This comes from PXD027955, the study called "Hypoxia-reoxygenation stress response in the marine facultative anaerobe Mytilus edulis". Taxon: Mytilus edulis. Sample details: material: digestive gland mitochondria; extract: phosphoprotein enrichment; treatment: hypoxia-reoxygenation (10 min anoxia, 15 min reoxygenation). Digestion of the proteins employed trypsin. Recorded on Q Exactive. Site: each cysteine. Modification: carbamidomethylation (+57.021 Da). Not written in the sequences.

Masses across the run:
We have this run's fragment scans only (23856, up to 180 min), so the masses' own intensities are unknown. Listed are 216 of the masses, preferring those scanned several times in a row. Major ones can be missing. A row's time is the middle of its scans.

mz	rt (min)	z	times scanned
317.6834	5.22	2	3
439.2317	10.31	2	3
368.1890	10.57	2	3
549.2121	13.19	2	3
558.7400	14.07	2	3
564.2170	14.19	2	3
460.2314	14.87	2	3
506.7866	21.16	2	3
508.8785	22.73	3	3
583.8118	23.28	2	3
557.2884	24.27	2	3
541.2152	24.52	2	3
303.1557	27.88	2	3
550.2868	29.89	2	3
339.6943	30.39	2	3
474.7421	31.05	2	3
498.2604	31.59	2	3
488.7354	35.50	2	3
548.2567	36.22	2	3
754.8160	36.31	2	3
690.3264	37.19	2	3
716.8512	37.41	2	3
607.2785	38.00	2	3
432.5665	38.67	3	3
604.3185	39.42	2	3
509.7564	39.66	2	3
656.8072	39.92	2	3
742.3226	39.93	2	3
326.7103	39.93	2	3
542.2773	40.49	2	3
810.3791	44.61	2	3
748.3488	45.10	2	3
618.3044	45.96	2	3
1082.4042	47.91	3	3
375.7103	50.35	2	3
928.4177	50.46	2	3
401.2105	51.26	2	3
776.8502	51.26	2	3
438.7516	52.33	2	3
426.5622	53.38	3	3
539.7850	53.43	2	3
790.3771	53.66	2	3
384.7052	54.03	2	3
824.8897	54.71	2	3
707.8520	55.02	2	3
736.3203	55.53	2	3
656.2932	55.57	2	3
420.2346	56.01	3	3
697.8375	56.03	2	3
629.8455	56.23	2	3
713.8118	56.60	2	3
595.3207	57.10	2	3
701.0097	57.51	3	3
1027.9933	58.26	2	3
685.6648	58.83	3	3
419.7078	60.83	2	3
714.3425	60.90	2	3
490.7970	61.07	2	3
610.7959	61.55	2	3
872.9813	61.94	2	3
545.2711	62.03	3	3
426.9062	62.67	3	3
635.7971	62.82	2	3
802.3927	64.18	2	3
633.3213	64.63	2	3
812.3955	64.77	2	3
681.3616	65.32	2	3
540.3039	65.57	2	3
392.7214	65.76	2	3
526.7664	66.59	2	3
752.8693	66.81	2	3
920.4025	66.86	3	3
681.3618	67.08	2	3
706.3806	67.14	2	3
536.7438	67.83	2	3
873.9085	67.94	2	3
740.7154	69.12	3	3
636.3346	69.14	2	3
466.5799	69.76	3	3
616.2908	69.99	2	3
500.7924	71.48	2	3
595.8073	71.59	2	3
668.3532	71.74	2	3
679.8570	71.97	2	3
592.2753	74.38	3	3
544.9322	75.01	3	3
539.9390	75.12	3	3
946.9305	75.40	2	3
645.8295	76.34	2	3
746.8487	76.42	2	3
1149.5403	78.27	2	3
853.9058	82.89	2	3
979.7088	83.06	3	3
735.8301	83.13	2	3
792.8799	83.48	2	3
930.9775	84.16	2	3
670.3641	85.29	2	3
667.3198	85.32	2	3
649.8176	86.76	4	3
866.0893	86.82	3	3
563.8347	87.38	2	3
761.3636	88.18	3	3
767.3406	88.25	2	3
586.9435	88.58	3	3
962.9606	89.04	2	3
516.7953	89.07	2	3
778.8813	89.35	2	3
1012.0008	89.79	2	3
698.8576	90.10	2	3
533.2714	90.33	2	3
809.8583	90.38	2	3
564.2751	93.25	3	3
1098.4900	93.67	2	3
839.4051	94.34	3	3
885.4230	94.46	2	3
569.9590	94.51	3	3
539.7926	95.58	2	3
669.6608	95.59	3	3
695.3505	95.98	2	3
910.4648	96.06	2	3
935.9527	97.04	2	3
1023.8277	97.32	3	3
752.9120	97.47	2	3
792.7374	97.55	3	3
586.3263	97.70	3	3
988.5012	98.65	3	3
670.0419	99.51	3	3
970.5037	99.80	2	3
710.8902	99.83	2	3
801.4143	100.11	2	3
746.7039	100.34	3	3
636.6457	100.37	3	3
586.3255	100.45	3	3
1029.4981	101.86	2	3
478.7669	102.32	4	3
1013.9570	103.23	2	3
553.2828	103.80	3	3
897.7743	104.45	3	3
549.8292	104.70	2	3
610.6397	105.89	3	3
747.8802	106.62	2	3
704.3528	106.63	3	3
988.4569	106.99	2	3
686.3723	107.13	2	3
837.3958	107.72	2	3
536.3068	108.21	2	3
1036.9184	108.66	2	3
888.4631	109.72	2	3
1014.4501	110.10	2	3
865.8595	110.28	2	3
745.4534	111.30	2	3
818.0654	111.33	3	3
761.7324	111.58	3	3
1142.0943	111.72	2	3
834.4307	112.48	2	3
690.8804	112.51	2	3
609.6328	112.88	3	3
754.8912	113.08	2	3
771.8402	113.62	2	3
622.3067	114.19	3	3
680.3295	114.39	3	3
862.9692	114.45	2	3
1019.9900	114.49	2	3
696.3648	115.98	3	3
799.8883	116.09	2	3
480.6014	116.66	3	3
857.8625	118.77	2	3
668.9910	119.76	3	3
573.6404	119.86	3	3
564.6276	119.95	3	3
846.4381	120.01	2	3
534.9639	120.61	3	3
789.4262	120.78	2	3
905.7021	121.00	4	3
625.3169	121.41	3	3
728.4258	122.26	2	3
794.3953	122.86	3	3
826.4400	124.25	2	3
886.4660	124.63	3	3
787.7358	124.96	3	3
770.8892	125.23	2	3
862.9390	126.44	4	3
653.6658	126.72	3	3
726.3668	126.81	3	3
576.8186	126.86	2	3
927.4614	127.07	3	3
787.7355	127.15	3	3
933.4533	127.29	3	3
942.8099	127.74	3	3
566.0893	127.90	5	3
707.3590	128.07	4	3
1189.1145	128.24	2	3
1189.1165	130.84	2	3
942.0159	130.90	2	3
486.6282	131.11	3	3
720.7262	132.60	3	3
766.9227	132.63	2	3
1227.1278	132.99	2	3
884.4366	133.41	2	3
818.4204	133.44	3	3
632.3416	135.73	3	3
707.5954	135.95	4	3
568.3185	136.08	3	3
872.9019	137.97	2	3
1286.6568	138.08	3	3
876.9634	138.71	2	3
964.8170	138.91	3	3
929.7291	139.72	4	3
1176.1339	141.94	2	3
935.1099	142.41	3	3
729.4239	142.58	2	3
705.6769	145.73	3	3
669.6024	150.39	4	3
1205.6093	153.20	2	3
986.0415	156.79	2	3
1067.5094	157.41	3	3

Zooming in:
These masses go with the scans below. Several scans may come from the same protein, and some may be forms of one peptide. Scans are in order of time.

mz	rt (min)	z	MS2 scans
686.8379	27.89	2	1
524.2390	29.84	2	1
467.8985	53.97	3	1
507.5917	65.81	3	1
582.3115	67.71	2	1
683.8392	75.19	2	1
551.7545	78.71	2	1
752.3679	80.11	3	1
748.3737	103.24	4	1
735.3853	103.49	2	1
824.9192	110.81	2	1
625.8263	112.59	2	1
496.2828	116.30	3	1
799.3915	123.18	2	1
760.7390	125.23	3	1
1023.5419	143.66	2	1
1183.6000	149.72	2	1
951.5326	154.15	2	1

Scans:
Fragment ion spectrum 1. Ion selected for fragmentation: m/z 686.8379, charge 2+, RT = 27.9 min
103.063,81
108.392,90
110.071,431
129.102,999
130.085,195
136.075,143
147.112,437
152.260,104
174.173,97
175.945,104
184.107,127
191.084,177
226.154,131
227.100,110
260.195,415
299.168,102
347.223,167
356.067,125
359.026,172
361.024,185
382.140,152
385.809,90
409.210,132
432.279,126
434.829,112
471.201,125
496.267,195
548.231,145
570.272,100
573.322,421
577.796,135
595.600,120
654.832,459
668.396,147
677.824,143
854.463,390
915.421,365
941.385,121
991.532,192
Rank 1: M[Oxidation]AYHGHIDATLK [0.99]
Source protein: LRPPRC (MEDL_48051, A0A8S3TNW7)
Fragment assignments: [(110.071, "immonium H"), (129.102, "y1-H2O"), (130.085, "y1-NH3"), (136.075, "immonium Y"), (147.112, "y1"), (191.084, "a2"), (260.195, "y2"), (382.140, "b3"), (432.279, "y4"), (471.201, "b8²⁺"), (496.267, "y9²⁺"), (548.231, "b10-H2O²⁺"), (577.796, "y10²⁺"), (654.832, "p-CH4SO²⁺"), (677.824, "p-H2O²⁺"), (854.463, "y8"), (941.385, "b8"), (991.532, "y9")]

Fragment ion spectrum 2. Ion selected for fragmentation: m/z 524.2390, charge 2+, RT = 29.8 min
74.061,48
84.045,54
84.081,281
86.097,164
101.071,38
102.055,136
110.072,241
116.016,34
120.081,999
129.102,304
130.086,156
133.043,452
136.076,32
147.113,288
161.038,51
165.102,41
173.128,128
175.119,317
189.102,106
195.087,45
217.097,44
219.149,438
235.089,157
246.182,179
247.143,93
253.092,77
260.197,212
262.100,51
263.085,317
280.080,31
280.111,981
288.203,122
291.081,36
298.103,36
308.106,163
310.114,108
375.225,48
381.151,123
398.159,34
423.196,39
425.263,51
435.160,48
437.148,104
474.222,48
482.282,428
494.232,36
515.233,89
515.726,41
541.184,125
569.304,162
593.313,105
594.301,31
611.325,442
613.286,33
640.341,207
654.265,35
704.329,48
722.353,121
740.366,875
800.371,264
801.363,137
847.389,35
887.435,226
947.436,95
Rank 1: CFEEGHIR [0.99]
Source protein: LRPPRC (MEDL_48051, A0A8S3TNW7)
Fragment assignments: [(84.045, "immonium E-H2O"), (86.097, "immonium L/I"), (102.055, "immonium E"), (110.072, "immonium H"), (120.081, "immonium F"), (133.043, "a1"), (175.119, "y1"), (195.087, "int GH"), (280.111, "a2"), (288.203, "y2"), (308.106, "b2"), (425.263, "y3"), (437.148, "b3"), (482.282, "y4"), (515.233, "p-H2O²⁺"), (515.726, "p-NH3²⁺"), (593.313, "y5-H2O"), (594.301, "y5-NH3"), (611.325, "y5"), (722.353, "y6-H2O"), (740.366, "y6"), (887.435, "y7")]

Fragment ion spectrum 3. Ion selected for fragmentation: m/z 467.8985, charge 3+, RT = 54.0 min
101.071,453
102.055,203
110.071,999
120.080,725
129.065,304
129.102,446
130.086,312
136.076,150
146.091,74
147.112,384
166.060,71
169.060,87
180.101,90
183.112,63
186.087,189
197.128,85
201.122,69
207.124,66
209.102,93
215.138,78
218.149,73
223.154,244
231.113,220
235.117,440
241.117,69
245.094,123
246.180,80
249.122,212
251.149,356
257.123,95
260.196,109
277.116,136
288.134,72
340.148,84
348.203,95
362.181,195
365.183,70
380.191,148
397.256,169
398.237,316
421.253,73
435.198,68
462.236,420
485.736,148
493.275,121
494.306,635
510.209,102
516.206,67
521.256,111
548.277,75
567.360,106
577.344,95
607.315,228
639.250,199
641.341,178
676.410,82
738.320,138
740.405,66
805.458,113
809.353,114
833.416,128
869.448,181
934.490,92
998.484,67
Rank 1: AGQFEEVM[Oxidation]PHIK [0.99]
Source protein: LRPPRC (MEDL_48051, A0A8S3TNW7)
Fragment assignments: [(101.071, "a2"), (102.055, "immonium E"), (110.071, "immonium H"), (120.080, "immonium F"), (129.065, "b2"), (129.102, "y1-H2O"), (130.086, "y1-NH3"), (147.112, "y1"), (186.087, "int GQ"), (207.124, "int PH-CO"), (223.154, "int HI-CO"), (235.117, "int PH"), (245.094, "int M[Oxidation]P"), (249.122, "int FE-CO"), (251.149, "int HI"), (257.123, "b3"), (260.196, "y2"), (277.116, "int FE"), (348.203, "int PHI"), (397.256, "y3"), (494.306, "y4"), (516.206, "b5-NH3"), (577.344, "y5-CH4SO"), (641.341, "y5"), (676.410, "y6-CH4SO"), (740.405, "y6"), (805.458, "y7-CH4SO"), (869.448, "y7"), (934.490, "y8-CH4SO"), (998.484, "y8")]

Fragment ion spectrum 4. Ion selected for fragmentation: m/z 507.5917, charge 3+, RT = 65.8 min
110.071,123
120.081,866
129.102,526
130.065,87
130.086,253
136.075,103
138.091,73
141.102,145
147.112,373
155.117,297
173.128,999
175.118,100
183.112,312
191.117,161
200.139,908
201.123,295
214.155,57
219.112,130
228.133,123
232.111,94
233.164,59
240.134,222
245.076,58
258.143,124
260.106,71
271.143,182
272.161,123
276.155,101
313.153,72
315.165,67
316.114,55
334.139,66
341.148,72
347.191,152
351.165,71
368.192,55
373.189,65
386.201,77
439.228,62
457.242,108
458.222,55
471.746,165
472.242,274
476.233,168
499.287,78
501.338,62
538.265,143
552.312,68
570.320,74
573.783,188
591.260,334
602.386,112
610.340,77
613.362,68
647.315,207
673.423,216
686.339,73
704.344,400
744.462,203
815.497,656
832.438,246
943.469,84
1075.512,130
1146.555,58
Rank 1: NLFADQKIDEAEK [0.99]
Source protein: LRPPRC (MEDL_48051, A0A8S3TNW7)
Fragment assignments: [(120.081, "immonium F"), (129.102, "y1-H2O"), (130.086, "y1-NH3"), (147.112, "y1"), (191.117, "int FA-CO"), (200.139, "a2"), (219.112, "int FA"), (228.133, "b2"), (245.076, "int DE"), (258.143, "y2-H2O"), (276.155, "y2"), (316.114, "int DEA"), (334.139, "int FAD"), (347.191, "y3"), (457.242, "b8-NH3²⁺"), (458.222, "y4-H2O"), (471.746, "y8-H2O²⁺"), (472.242, "y8-NH3²⁺"), (476.233, "y4"), (538.265, "y9²⁺"), (573.783, "y10²⁺"), (591.260, "y5"), (647.315, "y11²⁺"), (686.339, "y6-H2O"), (704.344, "y6"), (832.438, "y7"), (943.469, "y8-NH3"), (1075.512, "y9"), (1146.555, "y10")]

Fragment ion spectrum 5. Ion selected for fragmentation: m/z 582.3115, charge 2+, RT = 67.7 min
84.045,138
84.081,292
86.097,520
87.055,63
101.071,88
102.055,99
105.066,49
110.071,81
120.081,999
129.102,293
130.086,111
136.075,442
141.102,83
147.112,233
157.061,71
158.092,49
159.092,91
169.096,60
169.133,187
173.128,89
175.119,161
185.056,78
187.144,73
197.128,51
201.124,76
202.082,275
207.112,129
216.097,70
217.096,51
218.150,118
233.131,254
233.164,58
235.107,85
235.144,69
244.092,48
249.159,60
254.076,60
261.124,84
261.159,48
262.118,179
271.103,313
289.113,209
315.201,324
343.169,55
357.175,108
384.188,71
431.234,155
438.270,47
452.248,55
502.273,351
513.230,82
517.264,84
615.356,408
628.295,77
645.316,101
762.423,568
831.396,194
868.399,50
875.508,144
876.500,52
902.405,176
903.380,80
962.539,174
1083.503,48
Rank 1: SNSLFLAANAR [0.99]
Source protein: 4-hydroxybutyrate coenzyme A transferase (MEDL_55371, A0A8S3UIK1)
Fragment assignments: [(86.097, "immonium L/I"), (87.055, "immonium N"), (120.081, "immonium F"), (158.092, "y1-NH3"), (173.128, "int SL-CO"), (175.119, "y1"), (185.056, "b2-NH3"), (201.124, "int SL"), (202.082, "b2"), (233.164, "int LF-CO"), (261.159, "int LF"), (271.103, "b3-H2O"), (289.113, "b3"), (343.169, "y3-NH3"), (384.188, "b4-H2O"), (431.234, "y4"), (502.273, "y5"), (615.356, "y6"), (645.316, "b6-NH3"), (762.423, "y7"), (875.508, "y8"), (962.539, "y9")]

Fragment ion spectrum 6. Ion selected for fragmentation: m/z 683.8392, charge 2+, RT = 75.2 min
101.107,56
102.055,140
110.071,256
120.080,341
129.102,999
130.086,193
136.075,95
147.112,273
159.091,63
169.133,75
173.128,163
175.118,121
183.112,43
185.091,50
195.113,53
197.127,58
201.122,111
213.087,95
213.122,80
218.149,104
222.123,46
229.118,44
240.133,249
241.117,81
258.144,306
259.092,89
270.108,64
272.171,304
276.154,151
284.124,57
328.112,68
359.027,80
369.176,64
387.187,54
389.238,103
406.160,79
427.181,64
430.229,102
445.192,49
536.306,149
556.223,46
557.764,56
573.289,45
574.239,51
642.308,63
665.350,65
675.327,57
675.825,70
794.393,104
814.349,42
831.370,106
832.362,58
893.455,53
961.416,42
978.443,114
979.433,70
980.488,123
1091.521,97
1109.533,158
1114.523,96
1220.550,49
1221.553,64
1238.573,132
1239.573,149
Rank 1: unidentified

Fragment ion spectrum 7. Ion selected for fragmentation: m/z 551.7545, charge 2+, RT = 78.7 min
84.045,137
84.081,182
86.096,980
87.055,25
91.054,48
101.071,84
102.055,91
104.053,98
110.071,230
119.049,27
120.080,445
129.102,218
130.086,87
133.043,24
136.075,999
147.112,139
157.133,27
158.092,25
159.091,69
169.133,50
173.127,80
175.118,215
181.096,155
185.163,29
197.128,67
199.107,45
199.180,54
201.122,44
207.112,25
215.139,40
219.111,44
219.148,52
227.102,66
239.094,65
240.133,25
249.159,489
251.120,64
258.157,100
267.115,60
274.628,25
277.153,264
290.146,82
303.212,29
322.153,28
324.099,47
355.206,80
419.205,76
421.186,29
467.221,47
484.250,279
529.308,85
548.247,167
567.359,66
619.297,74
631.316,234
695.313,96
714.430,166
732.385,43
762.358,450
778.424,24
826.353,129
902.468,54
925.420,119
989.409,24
Rank 1: IYMFPEM[Oxidation]R [0.99]
Source protein: LRPPRC (MEDL_48051, A0A8S3TNW7)
Fragment assignments: [(84.045, "immonium E-H2O"), (86.096, "immonium L/I"), (102.055, "immonium E"), (104.053, "immonium M"), (120.080, "immonium F"), (136.075, "immonium Y"), (158.092, "y1-NH3"), (175.118, "y1"), (199.107, "int PE-CO"), (227.102, "int PE"), (249.159, "a2"), (258.157, "y2-CH4SO"), (274.628, "y4²⁺"), (277.153, "b2"), (322.153, "y2"), (484.250, "y4-CH4SO"), (548.247, "y4"), (631.316, "y5-CH4SO"), (695.313, "y5"), (762.358, "y6-CH4SO"), (826.353, "y6"), (925.420, "y7-CH4SO"), (989.409, "y7")]

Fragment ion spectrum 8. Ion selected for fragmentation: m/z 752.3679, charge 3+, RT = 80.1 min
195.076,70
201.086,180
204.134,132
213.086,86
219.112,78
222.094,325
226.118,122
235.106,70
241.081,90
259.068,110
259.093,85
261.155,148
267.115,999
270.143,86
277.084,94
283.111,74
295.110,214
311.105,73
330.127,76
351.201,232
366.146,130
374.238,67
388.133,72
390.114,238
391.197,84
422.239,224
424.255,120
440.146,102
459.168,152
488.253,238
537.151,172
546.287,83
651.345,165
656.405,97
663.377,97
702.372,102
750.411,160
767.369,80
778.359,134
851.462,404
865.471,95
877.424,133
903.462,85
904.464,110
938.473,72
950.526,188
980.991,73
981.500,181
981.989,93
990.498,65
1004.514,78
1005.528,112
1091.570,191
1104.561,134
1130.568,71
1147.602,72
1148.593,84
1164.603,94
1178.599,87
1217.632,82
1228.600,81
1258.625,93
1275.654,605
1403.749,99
Rank 1: MYAEEEVKPSPETINYLNK [0.99]
Source protein: LRPPRC (MEDL_48051, A0A8S3TNW7)
Fragment assignments: [(261.155, "y2"), (267.115, "a2"), (295.110, "b2"), (330.127, "int AEE"), (366.146, "b3"), (374.238, "y3"), (388.133, "int EEE"), (391.197, "int INY"), (459.168, "int AEEE"), (546.287, "y9²⁺"), (651.345, "y5"), (702.372, "y12²⁺"), (865.471, "y7"), (980.991, "y17²⁺"), (1091.570, "y9"), (1178.599, "y10"), (1258.625, "y11-NH3"), (1275.654, "y11"), (1403.749, "y12")]

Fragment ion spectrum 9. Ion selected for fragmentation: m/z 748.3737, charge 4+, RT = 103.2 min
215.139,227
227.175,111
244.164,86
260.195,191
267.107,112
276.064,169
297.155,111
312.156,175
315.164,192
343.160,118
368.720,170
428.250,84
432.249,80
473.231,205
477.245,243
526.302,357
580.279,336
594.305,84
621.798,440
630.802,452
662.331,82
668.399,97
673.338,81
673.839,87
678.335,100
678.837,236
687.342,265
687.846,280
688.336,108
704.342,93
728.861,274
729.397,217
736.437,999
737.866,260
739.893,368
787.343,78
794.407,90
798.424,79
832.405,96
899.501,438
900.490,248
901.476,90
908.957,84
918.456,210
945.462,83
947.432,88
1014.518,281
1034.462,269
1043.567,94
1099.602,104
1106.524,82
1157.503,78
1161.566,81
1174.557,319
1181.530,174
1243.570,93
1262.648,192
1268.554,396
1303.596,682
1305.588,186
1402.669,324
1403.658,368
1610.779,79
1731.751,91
Rank 1: TIGDGIIHQSHVDTIVECDYPLHELK isolated at M+1 [0.90]
Source protein: 4-hydroxybutyrate coenzyme A transferase (MEDL_55371, A0A8S3UIK1)
Fragment assignments: [(215.139, "b2"), (227.175, "int II"), (244.164, "a3"), (260.195, "y2"), (267.107, "int HE"), (276.064, "int CD"), (343.160, "int IGDG"), (368.720, "y6²⁺"), (477.245, "int PLHE"), (526.302, "y4"), (678.335, "b13-H2O²⁺"), (678.837, "b13-NH3²⁺"), (687.342, "b13²⁺"), (687.846, "b13²⁺ M+1"), (728.861, "b14-H2O²⁺"), (736.437, "y6"), (737.866, "b14²⁺"), (794.407, "b15²⁺"), (899.501, "y7"), (918.456, "b9-NH3"), (1014.518, "y8"), (1174.557, "y9"), (1303.596, "y10"), (1402.669, "y11")]

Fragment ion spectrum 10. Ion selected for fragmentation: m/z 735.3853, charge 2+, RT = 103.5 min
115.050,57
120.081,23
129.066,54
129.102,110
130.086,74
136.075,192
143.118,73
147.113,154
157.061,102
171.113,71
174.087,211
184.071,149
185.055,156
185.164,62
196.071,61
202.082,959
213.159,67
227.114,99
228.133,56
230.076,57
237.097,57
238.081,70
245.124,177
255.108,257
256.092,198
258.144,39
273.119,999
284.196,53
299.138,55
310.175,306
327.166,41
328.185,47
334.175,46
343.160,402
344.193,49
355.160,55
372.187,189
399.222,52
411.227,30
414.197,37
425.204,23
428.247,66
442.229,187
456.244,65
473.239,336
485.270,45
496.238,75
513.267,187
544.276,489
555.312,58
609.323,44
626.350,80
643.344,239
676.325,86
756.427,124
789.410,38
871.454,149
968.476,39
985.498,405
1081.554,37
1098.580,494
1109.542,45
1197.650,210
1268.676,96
Rank 1: NSAVLNDIVAYYK [0.99]
Source protein: LRPPRC (MEDL_48051, A0A8S3TNW7)
Fragment assignments: [(129.102, "y1-H2O"), (130.086, "y1-NH3"), (136.075, "immonium Y"), (143.118, "int AV-CO"), (147.113, "y1"), (171.113, "int AV"), (174.087, "a2"), (184.071, "b2-H2O"), (185.055, "b2-NH3"), (185.164, "int VL-CO"), (202.082, "b2"), (213.159, "int VL"), (228.133, "int LN"), (230.076, "int ND"), (245.124, "a3"), (255.108, "b3-H2O"), (256.092, "b3-NH3"), (258.144, "int SAV"), (273.119, "b3"), (284.196, "int AVL"), (310.175, "y2"), (328.185, "int DIV"), (334.175, "int VAY"), (343.160, "int LND"), (344.193, "a4"), (355.160, "b4-NH3"), (372.187, "b4"), (399.222, "int DIVA"), (442.229, "int VLND"), (456.244, "int LNDI"), (473.239, "y3"), (485.270, "b5"), (544.276, "y4"), (643.344, "y5"), (756.427, "y6"), (871.454, "y7"), (968.476, "y8-NH3"), (985.498, "y8"), (1081.554, "y9-NH3"), (1098.580, "y9"), (1197.650, "y10"), (1268.676, "y11")]

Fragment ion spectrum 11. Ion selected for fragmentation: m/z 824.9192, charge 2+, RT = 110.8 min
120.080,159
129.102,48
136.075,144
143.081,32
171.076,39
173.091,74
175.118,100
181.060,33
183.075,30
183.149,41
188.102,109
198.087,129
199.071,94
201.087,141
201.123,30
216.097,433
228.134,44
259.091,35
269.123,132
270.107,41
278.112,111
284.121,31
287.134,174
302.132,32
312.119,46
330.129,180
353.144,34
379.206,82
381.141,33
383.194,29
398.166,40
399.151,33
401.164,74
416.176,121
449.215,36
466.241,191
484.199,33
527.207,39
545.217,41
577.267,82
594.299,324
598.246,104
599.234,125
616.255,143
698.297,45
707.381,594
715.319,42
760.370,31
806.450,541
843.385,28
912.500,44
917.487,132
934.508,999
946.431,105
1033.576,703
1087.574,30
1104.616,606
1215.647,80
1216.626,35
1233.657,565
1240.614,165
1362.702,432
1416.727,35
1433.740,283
Rank 1: NTAEEAVQVIQSGFR [0.99]
Source protein: 4-hydroxybutyrate coenzyme A transferase (MEDL_55371, A0A8S3UIK1)
Fragment assignments: [(120.080, "immonium F"), (173.091, "int TA"), (175.118, "y1"), (183.075, "int AE-H2O"), (188.102, "a2"), (198.087, "b2-H2O"), (199.071, "b2-NH3"), (201.087, "int AE"), (216.097, "b2"), (228.134, "int VQ"), (259.091, "int EE"), (269.123, "b3-H2O"), (270.107, "b3-NH3"), (284.121, "int TAE-H2O"), (287.134, "b3"), (302.132, "int TAE"), (312.119, "int AEE-H2O"), (330.129, "int AEE"), (379.206, "y3"), (398.166, "b4-H2O"), (399.151, "b4-NH3"), (401.164, "int AEEA"), (416.176, "b4"), (449.215, "y4-NH3"), (466.241, "y4"), (527.207, "b5-H2O"), (545.217, "b5"), (577.267, "y5-NH3"), (594.299, "y5"), (598.246, "b6-H2O"), (599.234, "b6-NH3"), (616.255, "b6"), (698.297, "b7-NH3"), (707.381, "y6"), (715.319, "b7"), (806.450, "y7"), (843.385, "b8"), (917.487, "y8-NH3"), (934.508, "y8"), (1033.576, "y9"), (1087.574, "y10-NH3"), (1104.616, "y10"), (1215.647, "y11-H2O"), (1216.626, "y11-NH3"), (1233.657, "y11"), (1362.702, "y12"), (1416.727, "y13-NH3"), (1433.740, "y13")]

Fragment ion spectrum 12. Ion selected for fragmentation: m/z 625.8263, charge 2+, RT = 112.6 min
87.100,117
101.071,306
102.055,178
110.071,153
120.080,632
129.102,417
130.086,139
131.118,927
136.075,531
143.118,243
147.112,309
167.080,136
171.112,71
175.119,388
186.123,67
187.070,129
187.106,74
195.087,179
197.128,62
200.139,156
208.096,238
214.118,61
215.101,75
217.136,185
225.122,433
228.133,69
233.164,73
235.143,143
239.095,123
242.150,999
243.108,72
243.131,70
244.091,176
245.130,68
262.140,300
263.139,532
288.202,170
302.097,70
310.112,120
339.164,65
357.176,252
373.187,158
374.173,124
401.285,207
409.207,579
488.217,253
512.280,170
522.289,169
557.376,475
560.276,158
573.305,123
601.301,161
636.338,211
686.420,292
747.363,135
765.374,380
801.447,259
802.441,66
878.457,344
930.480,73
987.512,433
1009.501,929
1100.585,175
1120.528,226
Rank 1: LQMLENIFDK [0.99]
Source protein: LRPPRC (MEDL_48051, A0A8S3TNW7)
Fragment assignments: [(101.071, "immonium Q"), (102.055, "immonium E"), (120.080, "immonium F"), (129.102, "y1-H2O"), (130.086, "y1-NH3"), (147.112, "y1"), (225.122, "b2-NH3"), (242.150, "b2"), (262.140, "y2"), (339.164, "int LEN-H2O"), (357.176, "int LEN"), (373.187, "b3"), (374.173, "int MLE"), (409.207, "y3"), (488.217, "int MLEN"), (522.289, "y4"), (560.276, "y9-H2O²⁺"), (636.338, "y5"), (747.363, "y6-H2O"), (765.374, "y6"), (878.457, "y7"), (1009.501, "y8"), (1120.528, "y9-NH3")]

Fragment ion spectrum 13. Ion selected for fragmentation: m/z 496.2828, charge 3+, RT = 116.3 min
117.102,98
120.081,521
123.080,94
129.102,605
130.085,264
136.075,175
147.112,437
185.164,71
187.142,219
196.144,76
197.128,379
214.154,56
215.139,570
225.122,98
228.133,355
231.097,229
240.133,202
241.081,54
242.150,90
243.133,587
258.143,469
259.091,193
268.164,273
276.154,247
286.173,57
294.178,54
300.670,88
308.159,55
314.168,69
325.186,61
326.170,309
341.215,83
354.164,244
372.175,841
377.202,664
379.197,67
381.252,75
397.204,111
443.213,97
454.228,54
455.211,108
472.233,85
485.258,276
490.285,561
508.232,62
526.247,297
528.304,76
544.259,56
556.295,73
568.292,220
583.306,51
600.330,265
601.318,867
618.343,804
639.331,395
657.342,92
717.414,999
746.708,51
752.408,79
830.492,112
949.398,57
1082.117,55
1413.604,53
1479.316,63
Rank 1: IEELATLVQLTEK [0.99]
Source protein: LRPPRC (MEDL_48051, A0A8S3TNW7)
Fragment assignments: [(129.102, "y1-H2O"), (130.085, "y1-NH3"), (147.112, "y1"), (214.154, "int QL-CO"), (215.139, "a2"), (225.122, "b2-H2O"), (228.133, "int VQ"), (231.097, "int TE"), (241.081, "int EE-H2O"), (242.150, "int QL"), (243.133, "b2"), (258.143, "y2-H2O"), (259.091, "int EE"), (268.164, "int LAT-H2O"), (276.154, "y2"), (286.173, "int LAT"), (300.670, "y5-H2O²⁺"), (314.168, "int ELA"), (341.215, "int LVQ"), (354.164, "b3-H2O"), (372.175, "b3"), (377.202, "y3"), (443.213, "int EELA"), (485.258, "b4"), (490.285, "y4"), (528.304, "a5"), (556.295, "b5"), (600.330, "y5-H2O"), (601.318, "y5-NH3"), (618.343, "y5"), (639.331, "b6-H2O"), (657.342, "b6"), (717.414, "y6"), (830.492, "y7")]

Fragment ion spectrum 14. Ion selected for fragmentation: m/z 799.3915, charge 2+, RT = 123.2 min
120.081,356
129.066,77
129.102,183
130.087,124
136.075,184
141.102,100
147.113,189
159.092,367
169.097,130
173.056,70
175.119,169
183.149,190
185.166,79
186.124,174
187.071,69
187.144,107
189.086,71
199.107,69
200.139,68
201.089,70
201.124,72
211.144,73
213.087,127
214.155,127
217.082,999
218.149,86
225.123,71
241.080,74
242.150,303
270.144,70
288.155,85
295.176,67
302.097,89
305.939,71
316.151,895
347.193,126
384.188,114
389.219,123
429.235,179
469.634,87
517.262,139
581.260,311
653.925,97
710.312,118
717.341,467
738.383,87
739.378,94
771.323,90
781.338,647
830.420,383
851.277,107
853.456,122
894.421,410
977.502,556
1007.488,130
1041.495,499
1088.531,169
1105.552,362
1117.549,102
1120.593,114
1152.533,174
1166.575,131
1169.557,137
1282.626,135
Rank 1: TDVLQFLAESM[Oxidation]AEK [0.98]
Source protein: LRPPRC (MEDL_48051, A0A8S3TNW7)
Fragment assignments: [(120.081, "immonium F"), (129.102, "y1-H2O"), (130.087, "y1-NH3"), (147.113, "y1"), (189.086, "a2"), (214.155, "int LQ-CO"), (217.082, "b2"), (242.150, "int LQ"), (288.155, "a3"), (316.151, "b3"), (347.193, "y3"), (389.219, "int LQF"), (429.235, "b4"), (517.262, "y5-CH4SO"), (581.260, "y5"), (717.341, "y7-CH4SO"), (781.338, "y7"), (830.420, "y8-CH4SO"), (894.421, "y8"), (1041.495, "y9"), (1105.552, "y10-CH4SO"), (1152.533, "y10-NH3"), (1169.557, "y10"), (1282.626, "y11")]

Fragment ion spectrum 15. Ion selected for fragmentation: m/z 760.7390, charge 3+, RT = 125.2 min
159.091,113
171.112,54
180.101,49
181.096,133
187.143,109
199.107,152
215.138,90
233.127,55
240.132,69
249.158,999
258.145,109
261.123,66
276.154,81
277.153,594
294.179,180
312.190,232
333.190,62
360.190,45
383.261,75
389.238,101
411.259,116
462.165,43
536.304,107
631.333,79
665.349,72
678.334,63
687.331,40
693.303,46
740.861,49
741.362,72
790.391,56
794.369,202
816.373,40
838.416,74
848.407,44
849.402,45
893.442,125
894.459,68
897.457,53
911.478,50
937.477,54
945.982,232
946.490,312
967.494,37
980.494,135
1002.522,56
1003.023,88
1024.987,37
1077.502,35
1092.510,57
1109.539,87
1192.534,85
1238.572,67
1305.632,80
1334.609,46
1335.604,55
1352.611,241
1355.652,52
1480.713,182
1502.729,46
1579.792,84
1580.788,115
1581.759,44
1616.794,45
Rank 1: none found

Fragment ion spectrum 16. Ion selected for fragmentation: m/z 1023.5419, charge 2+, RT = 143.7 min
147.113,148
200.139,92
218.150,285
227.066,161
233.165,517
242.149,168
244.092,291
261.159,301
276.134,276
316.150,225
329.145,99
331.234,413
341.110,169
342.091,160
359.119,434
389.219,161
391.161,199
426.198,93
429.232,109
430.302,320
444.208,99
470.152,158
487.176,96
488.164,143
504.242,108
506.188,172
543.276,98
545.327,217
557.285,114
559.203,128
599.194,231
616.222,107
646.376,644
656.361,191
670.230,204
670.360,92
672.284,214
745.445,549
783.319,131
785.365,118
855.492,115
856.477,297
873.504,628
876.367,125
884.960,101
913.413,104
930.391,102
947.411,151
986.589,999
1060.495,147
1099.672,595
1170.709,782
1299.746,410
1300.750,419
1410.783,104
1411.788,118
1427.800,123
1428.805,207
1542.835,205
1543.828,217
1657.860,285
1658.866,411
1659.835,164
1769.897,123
Rank 1: LFQDDQEALLQVTDVLAK [0.99]
Source protein: LRPPRC (MEDL_48051, A0A8S3TNW7)
Fragment assignments: [(147.113, "y1"), (200.139, "y2-H2O"), (218.150, "y2"), (233.165, "a2"), (242.149, "int LQ"), (244.092, "int QD"), (261.159, "b2"), (276.134, "int FQ"), (316.150, "int VTD"), (329.145, "int QEA"), (331.234, "y3"), (359.119, "int QDD"), (389.219, "b3"), (391.161, "int FQD"), (429.232, "int TDVL"), (430.302, "y4"), (444.208, "int QVTD"), (487.176, "int QDDQ"), (488.164, "int DDQE"), (504.242, "b4"), (506.188, "int FQDD"), (545.327, "y5"), (646.376, "y6"), (745.445, "y7"), (855.492, "y8-H2O"), (856.477, "y8-NH3"), (873.504, "y8"), (876.367, "b7"), (930.391, "b8-NH3"), (947.411, "b8"), (986.589, "y9"), (1060.495, "b9"), (1099.672, "y10"), (1170.709, "y11"), (1299.746, "y12"), (1300.750, "y12 M+1"), (1410.783, "y13-NH3"), (1411.788, "y13-NH3 M+1"), (1427.800, "y13"), (1428.805, "y13 M+1"), (1542.835, "y14"), (1543.828, "y14 M+1"), (1657.860, "y15"), (1658.866, "y15 M+1")]

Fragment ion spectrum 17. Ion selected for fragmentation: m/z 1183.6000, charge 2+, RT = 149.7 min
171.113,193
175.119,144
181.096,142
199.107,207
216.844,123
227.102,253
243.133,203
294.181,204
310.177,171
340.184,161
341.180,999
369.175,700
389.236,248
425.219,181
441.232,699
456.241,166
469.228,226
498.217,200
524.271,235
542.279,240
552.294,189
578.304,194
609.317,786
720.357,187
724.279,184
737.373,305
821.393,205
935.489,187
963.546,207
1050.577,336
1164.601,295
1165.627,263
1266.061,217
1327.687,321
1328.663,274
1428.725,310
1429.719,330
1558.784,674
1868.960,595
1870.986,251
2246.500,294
Rank 1: [Gln->pyro-Glu]-QSGLEPTLETYNSLLQGYIEK [0.90]
Source protein: LRPPRC (MEDL_48051, A0A8S3TNW7)
Fragment assignments: [(340.184, "int LEP"), (341.180, "a4"), (369.175, "b4"), (389.236, "y3"), (441.232, "int LEPT"), (498.217, "b5"), (542.279, "int PTLET"), (552.294, "y4"), (609.317, "y5"), (720.357, "y6-NH3"), (737.373, "y6"), (963.546, "y8"), (1050.577, "y9"), (1164.601, "y10"), (1327.687, "y11"), (1428.725, "y12"), (1429.719, "y12 M+1"), (1868.960, "y16")]

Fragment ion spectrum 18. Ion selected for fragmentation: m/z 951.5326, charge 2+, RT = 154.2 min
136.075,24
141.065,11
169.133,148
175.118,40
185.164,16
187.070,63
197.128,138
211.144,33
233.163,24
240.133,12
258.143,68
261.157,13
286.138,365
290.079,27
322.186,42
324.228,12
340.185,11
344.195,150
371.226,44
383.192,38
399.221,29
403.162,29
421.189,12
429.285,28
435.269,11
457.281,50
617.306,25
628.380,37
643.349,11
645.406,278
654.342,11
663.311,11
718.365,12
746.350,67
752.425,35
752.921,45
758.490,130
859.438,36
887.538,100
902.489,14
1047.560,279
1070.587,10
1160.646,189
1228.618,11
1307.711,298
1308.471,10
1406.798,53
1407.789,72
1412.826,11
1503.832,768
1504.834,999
Rank 1: ADVIPVFLCEIPLLFR [0.99]
Source protein: 4-hydroxybutyrate coenzyme A transferase (MEDL_55371, A0A8S3UIK1)
Fragment assignments: [(169.133, "int PV-CO"), (175.118, "y1"), (187.070, "b2"), (197.128, "int PV"), (211.144, "int IP"), (233.163, "int FL-CO"), (258.143, "a3"), (261.157, "int FL"), (286.138, "b3"), (290.079, "int CE"), (322.186, "y2"), (324.228, "int IPL"), (340.185, "int EIP"), (344.195, "int PVF"), (371.226, "a4"), (399.221, "b4"), (403.162, "int LCE"), (421.189, "int FLC"), (435.269, "y3"), (457.281, "int IPVF"), (617.306, "int PVFLC"), (628.380, "y5-NH3"), (645.406, "y5"), (746.350, "int PVFLCE"), (752.425, "y12²⁺"), (752.921, "y12²⁺ M+1"), (758.490, "y6"), (887.538, "y7"), (1047.560, "y8"), (1160.646, "y9"), (1307.711, "y10"), (1503.832, "y12"), (1504.834, "y12 M+1")]

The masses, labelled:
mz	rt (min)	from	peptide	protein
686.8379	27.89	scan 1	M[Oxidation]AYHGHIDATLK	LRPPRC (A0A8S3TNW7)
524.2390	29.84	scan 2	CFEEGHIR	LRPPRC (A0A8S3TNW7)
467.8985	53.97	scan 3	AGQFEEVM[Oxidation]PHIK	LRPPRC (A0A8S3TNW7)
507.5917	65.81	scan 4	NLFADQKIDEAEK	LRPPRC (A0A8S3TNW7)
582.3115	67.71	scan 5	SNSLFLAANAR	4-hydroxybutyrate coenzyme A transferase (A0A8S3UIK1)
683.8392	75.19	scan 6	unlabelled	-
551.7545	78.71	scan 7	IYMFPEM[Oxidation]R	LRPPRC (A0A8S3TNW7)
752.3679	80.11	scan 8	MYAEEEVKPSPETINYLNK	LRPPRC (A0A8S3TNW7)
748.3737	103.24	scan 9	TIGDGIIHQSHVDTIVECDYPLHELK isolated at M+1	4-hydroxybutyrate coenzyme A transferase (A0A8S3UIK1)
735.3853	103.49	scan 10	NSAVLNDIVAYYK	LRPPRC (A0A8S3TNW7)
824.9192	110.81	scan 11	NTAEEAVQVIQSGFR	4-hydroxybutyrate coenzyme A transferase (A0A8S3UIK1)
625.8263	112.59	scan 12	LQMLENIFDK	LRPPRC (A0A8S3TNW7)
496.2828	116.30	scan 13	IEELATLVQLTEK	LRPPRC (A0A8S3TNW7)
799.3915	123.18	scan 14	TDVLQFLAESM[Oxidation]AEK	LRPPRC (A0A8S3TNW7)
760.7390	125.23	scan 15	unlabelled	-
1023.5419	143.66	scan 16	LFQDDQEALLQVTDVLAK	LRPPRC (A0A8S3TNW7)
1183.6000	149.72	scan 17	[Gln->pyro-Glu]-QSGLEPTLETYNSLLQGYIEK	LRPPRC (A0A8S3TNW7)
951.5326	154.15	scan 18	ADVIPVFLCEIPLLFR	4-hydroxybutyrate coenzyme A transferase (A0A8S3UIK1)

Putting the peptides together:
- Scans 1, 2, 3, 4, 7, 8, 10, 12, 13, 14, 16 and 17: 12 peptides of LRPPRC (MEDL_48051, A0A8S3TNW7). These scans cover residues 249-269, 338-349, 423-430, 435-452, 523-530, 561-583, 635-647, 712-723, 739-752, 851-863 and 895-913 of its 1488 residues.
- Scans 5, 9, 11 and 18: 4 peptides of 4-hydroxybutyrate coenzyme A transferase (MEDL_55371, A0A8S3UIK1). These scans cover residues 34-48, 101-111, 119-134 and 186-211 of its 461 residues.